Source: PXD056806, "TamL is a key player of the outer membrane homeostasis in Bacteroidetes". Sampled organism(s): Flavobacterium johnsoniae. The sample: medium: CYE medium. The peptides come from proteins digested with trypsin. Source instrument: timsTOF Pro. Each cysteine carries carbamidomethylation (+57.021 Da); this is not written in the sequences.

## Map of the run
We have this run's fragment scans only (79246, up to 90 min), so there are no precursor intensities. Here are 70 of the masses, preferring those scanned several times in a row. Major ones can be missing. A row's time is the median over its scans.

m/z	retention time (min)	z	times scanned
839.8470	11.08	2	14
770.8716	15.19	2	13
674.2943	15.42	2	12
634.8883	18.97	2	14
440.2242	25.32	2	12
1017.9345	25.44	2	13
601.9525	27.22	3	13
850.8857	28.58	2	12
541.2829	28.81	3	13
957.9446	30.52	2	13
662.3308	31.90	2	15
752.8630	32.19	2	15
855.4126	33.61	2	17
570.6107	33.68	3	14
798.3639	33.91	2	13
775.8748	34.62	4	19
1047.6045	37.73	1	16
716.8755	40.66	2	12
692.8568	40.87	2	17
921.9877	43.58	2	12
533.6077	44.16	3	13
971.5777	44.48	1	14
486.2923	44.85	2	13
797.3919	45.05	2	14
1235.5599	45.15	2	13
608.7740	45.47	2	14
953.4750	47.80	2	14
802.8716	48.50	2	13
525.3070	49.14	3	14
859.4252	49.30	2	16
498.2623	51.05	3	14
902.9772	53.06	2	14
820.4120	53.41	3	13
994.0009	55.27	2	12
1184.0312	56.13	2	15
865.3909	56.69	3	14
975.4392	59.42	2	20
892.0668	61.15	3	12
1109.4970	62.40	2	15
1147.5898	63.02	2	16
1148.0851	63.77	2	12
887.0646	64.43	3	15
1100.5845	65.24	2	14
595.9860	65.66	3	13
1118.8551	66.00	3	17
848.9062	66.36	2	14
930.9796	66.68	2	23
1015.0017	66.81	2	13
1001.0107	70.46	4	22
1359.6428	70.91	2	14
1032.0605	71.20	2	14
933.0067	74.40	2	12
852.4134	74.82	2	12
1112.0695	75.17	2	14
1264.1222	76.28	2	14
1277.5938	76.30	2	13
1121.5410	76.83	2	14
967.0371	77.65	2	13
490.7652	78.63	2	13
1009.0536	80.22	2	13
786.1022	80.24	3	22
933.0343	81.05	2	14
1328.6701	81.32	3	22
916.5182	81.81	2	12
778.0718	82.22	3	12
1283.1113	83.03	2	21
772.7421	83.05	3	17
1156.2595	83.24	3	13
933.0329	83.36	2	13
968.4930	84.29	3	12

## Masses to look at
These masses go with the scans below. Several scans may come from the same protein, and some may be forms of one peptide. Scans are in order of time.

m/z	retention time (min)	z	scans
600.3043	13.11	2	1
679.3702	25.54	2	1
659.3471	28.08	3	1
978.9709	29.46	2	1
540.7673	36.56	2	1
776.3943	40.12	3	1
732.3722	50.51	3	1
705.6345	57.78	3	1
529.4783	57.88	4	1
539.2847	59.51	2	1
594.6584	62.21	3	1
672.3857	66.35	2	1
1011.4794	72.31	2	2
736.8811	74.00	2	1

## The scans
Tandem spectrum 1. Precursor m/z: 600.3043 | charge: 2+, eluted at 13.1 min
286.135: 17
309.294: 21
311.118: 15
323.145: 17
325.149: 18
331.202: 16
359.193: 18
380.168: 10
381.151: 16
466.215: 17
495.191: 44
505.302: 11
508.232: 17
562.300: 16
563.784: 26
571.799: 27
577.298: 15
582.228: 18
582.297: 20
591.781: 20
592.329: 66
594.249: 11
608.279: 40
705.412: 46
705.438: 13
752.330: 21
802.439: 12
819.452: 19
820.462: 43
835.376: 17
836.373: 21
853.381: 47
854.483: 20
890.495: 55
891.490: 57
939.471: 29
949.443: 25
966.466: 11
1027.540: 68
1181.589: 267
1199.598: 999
Fragment assignments: {"505.302": "y5", "592.329": "y6", "705.412": "y7", "819.452": "y8", "890.495": "y9", "1027.540": "y10", "571.799": "y11++", "381.151": "b4", "495.191": "b5", "608.279": "b6", "853.381": "b9", "966.466": "b10", "802.439": "y8-NH3", "835.376": "b9-H2O", "949.443": "b10-NH3", "591.781": "precursor-NH3++", "1199.598": "precursor", "323.145": "int(HAN)", "359.193": "int(ISTG)"}
Plausible peptides:
- GDHANISTGISK | 99%

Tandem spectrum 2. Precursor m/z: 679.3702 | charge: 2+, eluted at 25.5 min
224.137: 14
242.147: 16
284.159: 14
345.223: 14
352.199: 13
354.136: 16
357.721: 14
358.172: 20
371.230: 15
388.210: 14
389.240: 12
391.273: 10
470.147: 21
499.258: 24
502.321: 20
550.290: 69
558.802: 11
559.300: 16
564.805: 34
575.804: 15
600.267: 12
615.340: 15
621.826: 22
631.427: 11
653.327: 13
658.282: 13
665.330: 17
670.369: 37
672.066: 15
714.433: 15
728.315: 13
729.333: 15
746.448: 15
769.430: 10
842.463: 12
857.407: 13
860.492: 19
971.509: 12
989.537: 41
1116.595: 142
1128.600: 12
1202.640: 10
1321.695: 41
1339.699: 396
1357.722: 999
Fragment assignments: {"389.240": "y3", "502.321": "y4", "1116.595": "y9", "558.802": "y9++", "615.340": "y10++", "242.147": "b2", "499.258": "b4", "728.315": "b6", "371.230": "y3-H2O", "842.463": "y7-NH3", "971.509": "y8-NH3", "550.290": "y9-NH3++", "224.137": "b2-H2O", "352.199": "b3-H2O", "670.369": "precursor-H2O++"}
Plausible peptides:
- QIQENDKLELK | 99%

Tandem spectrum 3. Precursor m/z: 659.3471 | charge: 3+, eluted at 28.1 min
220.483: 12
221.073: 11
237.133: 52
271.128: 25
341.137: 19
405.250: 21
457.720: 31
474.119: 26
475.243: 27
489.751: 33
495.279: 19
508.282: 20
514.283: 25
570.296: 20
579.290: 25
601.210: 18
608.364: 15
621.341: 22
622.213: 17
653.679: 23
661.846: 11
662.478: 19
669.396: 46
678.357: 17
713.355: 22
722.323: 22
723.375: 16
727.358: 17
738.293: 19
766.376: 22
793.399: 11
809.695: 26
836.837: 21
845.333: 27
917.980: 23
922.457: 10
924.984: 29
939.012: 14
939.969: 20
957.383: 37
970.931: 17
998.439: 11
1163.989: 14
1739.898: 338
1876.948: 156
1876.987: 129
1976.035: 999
Fragment assignments: {"514.283": "y10++", "678.357": "y13++", "1739.898": "y17", "1876.948": "y18", "237.133": "b2", "621.341": "b6", "475.243": "b9++", "579.290": "b11++", "570.296": "b11-H2O++", "727.358": "b14-H2O++", "653.679": "precursor-NH3+++", "1976.035": "precursor"}
Plausible peptides:
- VHGVLDRGDHANISTGISK | 90%

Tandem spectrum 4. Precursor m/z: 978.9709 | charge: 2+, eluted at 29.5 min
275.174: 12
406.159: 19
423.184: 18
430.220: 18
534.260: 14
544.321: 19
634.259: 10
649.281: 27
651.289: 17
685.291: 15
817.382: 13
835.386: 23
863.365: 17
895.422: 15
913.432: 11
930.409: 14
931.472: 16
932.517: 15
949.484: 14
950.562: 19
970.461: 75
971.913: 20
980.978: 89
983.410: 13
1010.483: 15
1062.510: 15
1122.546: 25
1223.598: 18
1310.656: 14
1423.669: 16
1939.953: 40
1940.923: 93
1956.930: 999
Fragment assignments: {"275.174": "y2", "895.422": "y7", "1122.546": "y9", "1423.669": "y12", "406.159": "b3", "534.260": "b4", "649.281": "b5", "835.386": "b7", "1062.510": "b9", "817.382": "b7-H2O", "970.461": "precursor-NH3++", "1956.930": "precursor"}
Plausible peptides:
- EFEKDSVINQNNYTQK | 90%

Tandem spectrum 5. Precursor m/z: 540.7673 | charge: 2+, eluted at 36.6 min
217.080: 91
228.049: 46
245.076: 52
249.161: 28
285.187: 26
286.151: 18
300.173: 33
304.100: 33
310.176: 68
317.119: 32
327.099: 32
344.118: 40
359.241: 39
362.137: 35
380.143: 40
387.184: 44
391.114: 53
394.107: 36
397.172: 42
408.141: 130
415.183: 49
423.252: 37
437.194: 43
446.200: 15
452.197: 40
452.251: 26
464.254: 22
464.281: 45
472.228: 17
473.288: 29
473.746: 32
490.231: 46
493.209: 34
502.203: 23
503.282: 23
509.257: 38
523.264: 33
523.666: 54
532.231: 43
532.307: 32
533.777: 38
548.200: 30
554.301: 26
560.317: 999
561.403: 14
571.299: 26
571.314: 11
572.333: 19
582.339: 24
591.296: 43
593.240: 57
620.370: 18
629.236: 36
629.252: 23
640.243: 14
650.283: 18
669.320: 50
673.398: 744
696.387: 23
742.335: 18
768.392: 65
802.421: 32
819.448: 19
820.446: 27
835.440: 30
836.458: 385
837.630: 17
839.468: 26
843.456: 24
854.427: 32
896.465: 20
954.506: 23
Fragment assignments: {"359.241": "y3", "473.288": "y4", "560.317": "y5", "673.398": "y6", "836.458": "y7", "245.076": "b2", "408.141": "b3", "819.448": "y7-NH3", "217.080": "a2", "380.143": "a3"}
Plausible peptides:
- DEYISNIAR | 99%

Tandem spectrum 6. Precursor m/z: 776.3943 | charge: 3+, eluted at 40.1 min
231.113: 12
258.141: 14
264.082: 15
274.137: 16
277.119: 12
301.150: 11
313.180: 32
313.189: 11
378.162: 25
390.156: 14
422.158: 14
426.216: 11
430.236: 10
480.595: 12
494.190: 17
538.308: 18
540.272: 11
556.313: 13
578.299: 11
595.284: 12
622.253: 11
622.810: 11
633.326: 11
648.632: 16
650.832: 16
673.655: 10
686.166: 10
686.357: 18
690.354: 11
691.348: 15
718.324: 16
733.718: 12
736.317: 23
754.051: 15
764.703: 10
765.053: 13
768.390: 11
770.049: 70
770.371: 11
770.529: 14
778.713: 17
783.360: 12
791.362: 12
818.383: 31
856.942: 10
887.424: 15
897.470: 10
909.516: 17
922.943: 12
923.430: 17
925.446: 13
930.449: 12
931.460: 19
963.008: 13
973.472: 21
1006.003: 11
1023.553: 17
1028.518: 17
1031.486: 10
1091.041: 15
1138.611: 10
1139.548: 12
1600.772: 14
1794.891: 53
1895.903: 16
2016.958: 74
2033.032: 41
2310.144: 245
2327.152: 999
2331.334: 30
Fragment assignments: {"909.516": "y7", "1023.553": "y8", "633.326": "y10++", "690.354": "y11++", "897.470": "y15++", "277.119": "b2", "736.317": "b6", "791.362": "b13++", "1091.041": "b18++", "258.141": "y2-H2O", "2033.032": "y17-H2O", "930.449": "b8-H2O", "931.460": "b8-NH3", "378.162": "a3", "770.371": "precursor-H2O+++", "2327.152": "precursor"}
Plausible peptides:
- EFEKDSVINQNNYTQKLEK | 90%

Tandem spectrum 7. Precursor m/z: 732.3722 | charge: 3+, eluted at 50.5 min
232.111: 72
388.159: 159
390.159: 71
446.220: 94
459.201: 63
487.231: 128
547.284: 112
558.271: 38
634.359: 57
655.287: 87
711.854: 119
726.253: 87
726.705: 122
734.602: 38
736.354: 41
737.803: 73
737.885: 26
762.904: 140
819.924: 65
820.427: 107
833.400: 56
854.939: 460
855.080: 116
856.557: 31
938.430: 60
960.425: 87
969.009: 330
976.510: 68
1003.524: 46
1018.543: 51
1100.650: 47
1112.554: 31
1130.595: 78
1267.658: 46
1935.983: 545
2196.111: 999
Fragment assignments: {"854.939": "y15++", "1935.983": "y17", "388.159": "b3", "487.231": "b4", "558.271": "b5", "655.287": "b6-H2O", "232.111": "a2", "726.705": "precursor-NH3+++"}
Plausible peptides:
- CVQVADQLTDNRVHGVLDR | 60%

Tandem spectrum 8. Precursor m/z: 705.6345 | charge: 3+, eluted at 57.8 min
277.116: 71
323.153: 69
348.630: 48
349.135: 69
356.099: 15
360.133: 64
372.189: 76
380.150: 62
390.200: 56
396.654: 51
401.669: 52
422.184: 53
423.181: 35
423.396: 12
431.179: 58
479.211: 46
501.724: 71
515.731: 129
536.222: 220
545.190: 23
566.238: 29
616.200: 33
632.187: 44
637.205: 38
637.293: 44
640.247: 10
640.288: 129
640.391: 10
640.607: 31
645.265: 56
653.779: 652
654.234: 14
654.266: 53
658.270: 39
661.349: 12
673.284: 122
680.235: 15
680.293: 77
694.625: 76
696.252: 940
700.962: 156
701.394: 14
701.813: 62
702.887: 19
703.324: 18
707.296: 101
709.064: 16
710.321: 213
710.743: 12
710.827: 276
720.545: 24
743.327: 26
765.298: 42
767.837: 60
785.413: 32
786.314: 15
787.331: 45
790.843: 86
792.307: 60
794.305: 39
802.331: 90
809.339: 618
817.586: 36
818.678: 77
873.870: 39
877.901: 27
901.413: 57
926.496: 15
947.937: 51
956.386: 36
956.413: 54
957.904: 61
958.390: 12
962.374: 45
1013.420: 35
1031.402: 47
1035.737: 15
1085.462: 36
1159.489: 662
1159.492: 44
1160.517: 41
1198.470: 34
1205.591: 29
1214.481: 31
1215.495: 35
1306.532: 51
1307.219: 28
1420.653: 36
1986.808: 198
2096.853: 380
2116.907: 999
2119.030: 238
Fragment assignments: {"422.184": "y3", "536.222": "y4", "696.252": "y5", "348.630": "y5++", "809.339": "y6", "956.413": "y7", "1085.462": "y8", "1214.481": "y9", "1986.808": "y15", "673.284": "b5", "802.331": "b6", "401.669": "b6++", "901.413": "b7", "515.731": "b8++", "1159.489": "b9", "653.779": "b10++", "710.321": "b11++", "792.307": "y6-NH3", "396.654": "y6-NH3++", "1013.420": "b8-NH3", "645.265": "b10-NH3++", "701.813": "b11-NH3++", "962.374": "b15-NH3++", "277.116": "int(EF)", "372.189": "int(EFI-H2O)", "390.200": "int(EFI)", "710.827": "b11++ 13C"}
Plausible peptides:
- KDEYHEVEEFICNSCR | 99%

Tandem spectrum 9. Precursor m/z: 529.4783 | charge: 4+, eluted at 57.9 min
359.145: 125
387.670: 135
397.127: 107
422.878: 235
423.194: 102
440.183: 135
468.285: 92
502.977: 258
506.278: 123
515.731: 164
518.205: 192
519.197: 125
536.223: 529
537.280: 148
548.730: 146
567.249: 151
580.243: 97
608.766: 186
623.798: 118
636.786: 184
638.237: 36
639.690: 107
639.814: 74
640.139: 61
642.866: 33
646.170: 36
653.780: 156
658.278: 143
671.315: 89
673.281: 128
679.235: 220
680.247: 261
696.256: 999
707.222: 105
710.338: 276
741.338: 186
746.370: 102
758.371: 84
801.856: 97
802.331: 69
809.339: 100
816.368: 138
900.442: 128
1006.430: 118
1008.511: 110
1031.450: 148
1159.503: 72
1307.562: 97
Same neutral mass as scan 8, in a different charge state and at about the same time. Recurring here: that scan's b5, b6, b8++, b9, b10++, y4, y5 and y6.
Fragment assignments: {"536.223": "y4", "696.256": "y5", "809.339": "y6", "673.281": "b5", "802.331": "b6", "515.731": "b8++", "1159.503": "b9", "580.243": "b9++", "653.780": "b10++", "710.338": "b11++", "518.205": "y4-H2O", "519.197": "y4-NH3", "679.235": "y5-NH3"}
Plausible peptides:
- KDEYHEVEEFICNSCR | 90%

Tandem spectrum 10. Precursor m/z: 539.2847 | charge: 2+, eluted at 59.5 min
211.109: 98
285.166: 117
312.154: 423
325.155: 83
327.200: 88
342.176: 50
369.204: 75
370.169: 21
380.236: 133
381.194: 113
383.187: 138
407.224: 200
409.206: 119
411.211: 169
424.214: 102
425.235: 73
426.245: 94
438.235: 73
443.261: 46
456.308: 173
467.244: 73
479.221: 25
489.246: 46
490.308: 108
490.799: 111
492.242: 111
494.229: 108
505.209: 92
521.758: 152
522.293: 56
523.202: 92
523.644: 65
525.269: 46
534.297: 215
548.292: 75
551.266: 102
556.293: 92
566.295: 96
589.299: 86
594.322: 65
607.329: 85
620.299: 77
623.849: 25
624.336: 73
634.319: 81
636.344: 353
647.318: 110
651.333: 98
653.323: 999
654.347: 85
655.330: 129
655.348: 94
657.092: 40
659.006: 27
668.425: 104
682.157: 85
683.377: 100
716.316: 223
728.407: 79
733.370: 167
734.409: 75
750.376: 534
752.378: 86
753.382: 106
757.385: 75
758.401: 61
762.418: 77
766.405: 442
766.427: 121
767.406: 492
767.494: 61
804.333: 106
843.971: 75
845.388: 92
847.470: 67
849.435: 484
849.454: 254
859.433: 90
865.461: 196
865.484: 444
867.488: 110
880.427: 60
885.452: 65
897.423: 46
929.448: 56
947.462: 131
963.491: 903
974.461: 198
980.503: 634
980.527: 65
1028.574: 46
Fragment assignments: {"438.235": "y4", "566.295": "y5", "653.323": "y6", "766.405": "y7", "865.484": "y8", "980.503": "y9", "312.154": "b3", "425.235": "b4", "847.470": "y8-H2O", "963.491": "y9-NH3", "407.224": "b4-H2O", "750.376": "b8-H2O"}
Plausible peptides:
- PDVLSQAGYK | 99%

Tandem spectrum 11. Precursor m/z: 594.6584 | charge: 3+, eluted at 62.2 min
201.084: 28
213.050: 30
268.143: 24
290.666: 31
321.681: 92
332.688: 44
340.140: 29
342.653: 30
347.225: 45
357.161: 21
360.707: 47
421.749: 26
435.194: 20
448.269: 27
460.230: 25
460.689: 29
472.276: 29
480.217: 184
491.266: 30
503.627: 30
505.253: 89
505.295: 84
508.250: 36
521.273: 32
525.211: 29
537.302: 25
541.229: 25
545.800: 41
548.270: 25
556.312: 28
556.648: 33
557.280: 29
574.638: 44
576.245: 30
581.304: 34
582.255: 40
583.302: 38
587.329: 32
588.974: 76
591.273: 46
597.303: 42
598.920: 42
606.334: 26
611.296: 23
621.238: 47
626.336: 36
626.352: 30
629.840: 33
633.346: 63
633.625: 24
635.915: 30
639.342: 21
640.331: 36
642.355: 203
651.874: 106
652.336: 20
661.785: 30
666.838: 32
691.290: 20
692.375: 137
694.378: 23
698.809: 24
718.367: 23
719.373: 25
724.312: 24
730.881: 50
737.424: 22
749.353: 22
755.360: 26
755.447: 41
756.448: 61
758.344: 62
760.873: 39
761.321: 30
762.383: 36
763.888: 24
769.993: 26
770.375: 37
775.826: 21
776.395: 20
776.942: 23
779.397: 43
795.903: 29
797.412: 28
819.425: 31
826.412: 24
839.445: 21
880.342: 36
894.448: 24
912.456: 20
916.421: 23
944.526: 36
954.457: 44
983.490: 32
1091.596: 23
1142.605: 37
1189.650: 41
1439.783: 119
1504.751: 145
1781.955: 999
Fragment assignments: {"347.225": "y3", "448.269": "y4", "505.295": "y5", "642.355": "y6", "321.681": "y6++", "755.447": "y7", "421.749": "y8++", "545.800": "y10++", "1189.650": "y11", "651.874": "y12++", "1439.783": "y13", "776.942": "y14++", "556.312": "y15+++", "480.217": "b4", "692.375": "b6", "839.445": "b7", "639.342": "b11++", "718.367": "b13++", "737.424": "y7-H2O", "213.050": "b2-NH3", "505.253": "b9-H2O++", "1504.751": "b14-H2O", "588.974": "precursor-NH3+++", "1781.955": "precursor", "556.648": "y15+++ 13C"}
Plausible peptides:
- DNLHIVFTSLHGTSIK | 99%

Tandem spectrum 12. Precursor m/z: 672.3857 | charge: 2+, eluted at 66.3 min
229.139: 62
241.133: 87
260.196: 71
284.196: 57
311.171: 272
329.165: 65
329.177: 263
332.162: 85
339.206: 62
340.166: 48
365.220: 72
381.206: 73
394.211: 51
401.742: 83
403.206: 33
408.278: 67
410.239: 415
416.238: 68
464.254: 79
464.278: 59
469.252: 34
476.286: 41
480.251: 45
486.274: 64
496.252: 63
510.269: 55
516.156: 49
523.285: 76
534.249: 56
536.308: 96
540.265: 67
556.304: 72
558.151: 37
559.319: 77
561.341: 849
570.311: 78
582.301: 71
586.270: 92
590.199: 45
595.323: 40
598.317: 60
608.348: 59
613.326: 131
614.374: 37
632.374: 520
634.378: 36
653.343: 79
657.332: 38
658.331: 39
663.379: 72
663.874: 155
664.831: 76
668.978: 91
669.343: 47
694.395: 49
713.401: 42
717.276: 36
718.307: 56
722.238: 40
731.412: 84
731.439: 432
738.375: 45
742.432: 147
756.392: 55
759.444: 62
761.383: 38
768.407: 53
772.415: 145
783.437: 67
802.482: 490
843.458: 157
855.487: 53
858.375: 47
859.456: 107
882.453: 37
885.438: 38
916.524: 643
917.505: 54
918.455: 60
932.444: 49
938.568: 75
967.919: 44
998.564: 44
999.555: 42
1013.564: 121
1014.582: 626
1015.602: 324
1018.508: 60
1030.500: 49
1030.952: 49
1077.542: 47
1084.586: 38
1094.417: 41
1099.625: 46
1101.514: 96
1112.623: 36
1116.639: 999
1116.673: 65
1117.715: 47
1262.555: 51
Fragment assignments: {"260.196": "y2", "464.278": "y4", "561.341": "y5", "632.374": "y6", "731.439": "y7", "802.482": "y8", "401.742": "y8++", "916.524": "y9", "1015.602": "y10", "1116.639": "y11", "329.177": "b3", "613.326": "b6", "783.437": "b8", "1084.586": "b11", "998.564": "y10-NH3", "1099.625": "y11-NH3", "311.171": "b3-H2O", "410.239": "b4-H2O", "595.323": "b6-H2O", "694.395": "b7-H2O", "663.379": "precursor-H2O++", "663.874": "precursor-NH3++"}
Plausible peptides:
- NITVNAVAPGFIK | 99%

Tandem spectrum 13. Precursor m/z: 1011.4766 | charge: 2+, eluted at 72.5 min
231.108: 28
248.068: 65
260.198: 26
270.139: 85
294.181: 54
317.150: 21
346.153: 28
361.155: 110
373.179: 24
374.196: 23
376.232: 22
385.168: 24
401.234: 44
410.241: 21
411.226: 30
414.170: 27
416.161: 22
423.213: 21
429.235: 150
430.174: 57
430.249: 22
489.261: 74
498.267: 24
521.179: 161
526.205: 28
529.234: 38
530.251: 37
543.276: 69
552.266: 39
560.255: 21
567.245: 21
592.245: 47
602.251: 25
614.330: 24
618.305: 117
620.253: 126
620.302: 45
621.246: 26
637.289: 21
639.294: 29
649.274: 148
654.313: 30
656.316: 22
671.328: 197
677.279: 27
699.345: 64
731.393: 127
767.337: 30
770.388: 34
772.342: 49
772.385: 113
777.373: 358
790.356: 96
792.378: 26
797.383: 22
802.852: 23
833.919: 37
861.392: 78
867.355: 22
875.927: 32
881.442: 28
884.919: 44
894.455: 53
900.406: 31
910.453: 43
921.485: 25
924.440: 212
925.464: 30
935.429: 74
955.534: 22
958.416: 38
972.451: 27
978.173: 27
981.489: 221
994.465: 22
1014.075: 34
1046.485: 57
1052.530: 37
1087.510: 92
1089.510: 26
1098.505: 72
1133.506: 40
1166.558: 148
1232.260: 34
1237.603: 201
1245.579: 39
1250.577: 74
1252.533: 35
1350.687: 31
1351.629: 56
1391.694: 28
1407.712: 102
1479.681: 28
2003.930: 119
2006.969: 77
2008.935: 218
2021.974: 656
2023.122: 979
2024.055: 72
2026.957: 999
Fragment assignments: {"294.181": "y2", "552.266": "y4", "777.373": "y6", "924.440": "y7", "1087.510": "y8", "1250.577": "y9", "1351.629": "y10", "1479.681": "y11", "910.453": "y14++", "429.235": "b4", "543.276": "b5", "671.328": "b6", "772.385": "b7", "935.429": "b8", "1098.505": "b9", "1245.579": "b10", "411.226": "b4-H2O", "654.313": "b6-NH3"}
Plausible peptides:
- SDLINQTYYFPQEEFK | 99%

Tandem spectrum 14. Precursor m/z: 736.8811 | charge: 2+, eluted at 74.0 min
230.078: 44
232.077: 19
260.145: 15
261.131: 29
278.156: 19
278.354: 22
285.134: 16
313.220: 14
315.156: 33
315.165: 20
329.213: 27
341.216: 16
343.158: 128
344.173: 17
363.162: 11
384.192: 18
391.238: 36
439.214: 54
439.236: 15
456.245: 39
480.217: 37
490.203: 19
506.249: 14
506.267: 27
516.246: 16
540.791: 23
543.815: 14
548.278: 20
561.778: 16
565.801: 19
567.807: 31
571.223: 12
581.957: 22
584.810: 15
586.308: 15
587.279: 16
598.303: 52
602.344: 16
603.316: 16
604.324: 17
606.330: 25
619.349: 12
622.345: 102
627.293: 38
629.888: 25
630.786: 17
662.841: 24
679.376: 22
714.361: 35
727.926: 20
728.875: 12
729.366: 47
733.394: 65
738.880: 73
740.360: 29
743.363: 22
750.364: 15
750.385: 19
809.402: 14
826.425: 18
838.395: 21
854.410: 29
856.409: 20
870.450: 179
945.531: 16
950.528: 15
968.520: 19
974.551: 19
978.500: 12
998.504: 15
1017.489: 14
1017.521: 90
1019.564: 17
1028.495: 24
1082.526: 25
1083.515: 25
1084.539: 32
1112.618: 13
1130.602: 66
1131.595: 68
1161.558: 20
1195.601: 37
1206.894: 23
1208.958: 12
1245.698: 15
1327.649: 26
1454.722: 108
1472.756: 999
Fragment assignments: {"278.156": "y2", "391.238": "y3", "506.267": "y4", "619.349": "y5", "733.394": "y6", "870.450": "y7", "1017.521": "y8", "1130.602": "y9", "565.801": "y9++", "622.345": "y10++", "679.376": "y11++", "230.078": "b2", "343.158": "b3", "456.245": "b4", "603.316": "b5", "740.360": "b6", "854.410": "b7", "1082.526": "b9", "1195.601": "b10", "598.303": "b10++", "260.145": "y2-H2O", "261.131": "y2-NH3", "439.214": "b4-NH3", "315.165": "a3", "826.425": "a7", "1472.756": "precursor", "341.216": "int(NLL)", "480.217": "int(HNID)"}
Plausible peptides:
- DNLLFHNIDLMK | 99%

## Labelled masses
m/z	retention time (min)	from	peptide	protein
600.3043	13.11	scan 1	GDHANISTGISK	NADH dehydrogenase subunit G (A0A1M6QB21)
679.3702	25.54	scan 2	QIQENDKLELK	Arginine decarboxylase (A0A1M6TK70)
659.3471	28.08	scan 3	VHGVLDRGDHANISTGISK	NADH dehydrogenase subunit G (A0A1M6QB21)
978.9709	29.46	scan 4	EFEKDSVINQNNYTQK	NADH dehydrogenase subunit G (A0A1M6QB21)
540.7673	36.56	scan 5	DEYISNIAR	Arginine decarboxylase (A0A1M6TK70)
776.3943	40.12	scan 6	EFEKDSVINQNNYTQKLEK	NADH dehydrogenase subunit G (A0A1M6QB21)
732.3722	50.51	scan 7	CVQVADQLTDNRVHGVLDR (uncertain)	NADH dehydrogenase subunit G (A0A1M6QB21), if the peptide is right
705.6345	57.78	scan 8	KDEYHEVEEFICNSCR	NADH dehydrogenase subunit G (A0A1M6QB21)
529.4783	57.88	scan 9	KDEYHEVEEFICNSCR	NADH dehydrogenase subunit G (A0A1M6QB21)
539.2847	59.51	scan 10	PDVLSQAGYK	Phosphomannomutase (A0A1M5KJH4)
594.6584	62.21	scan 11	DNLHIVFTSLHGTSIK	Phosphomannomutase (A0A1M5KJH4)
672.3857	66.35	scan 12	NITVNAVAPGFIK	3-oxoacyl-[acyl-carrier protein] reductase (A0A1M6Q024)
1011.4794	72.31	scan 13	SDLINQTYYFPQEEFK	Arginine decarboxylase (A0A1M6TK70)
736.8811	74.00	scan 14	DNLLFHNIDLMK	Arginine decarboxylase (A0A1M6TK70)

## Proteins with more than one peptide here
- Scans 1, 3, 4, 6, 8 and 9: 5 peptides of NADH dehydrogenase subunit G (SAMN05444388_101710, A0A1M6QB21). These scans cover residues 175-193, 260-275 and 291-309 of its 342 residues. Scan 7 may belong here too.
- Scans 2, 5, 13 and 14: 4 peptides of Arginine decarboxylase (SAMN05444388_11542, A0A1M6TK70). These scans cover residues 6-21, 25-36, 136-144 and 209-219 of its 467 residues.
- Scans 10 and 11: 2 peptides of Phosphomannomutase (SAMN05444388_10393, A0A1M5KJH4). These scans cover residues 226-241 and 244-253 of its 575 residues.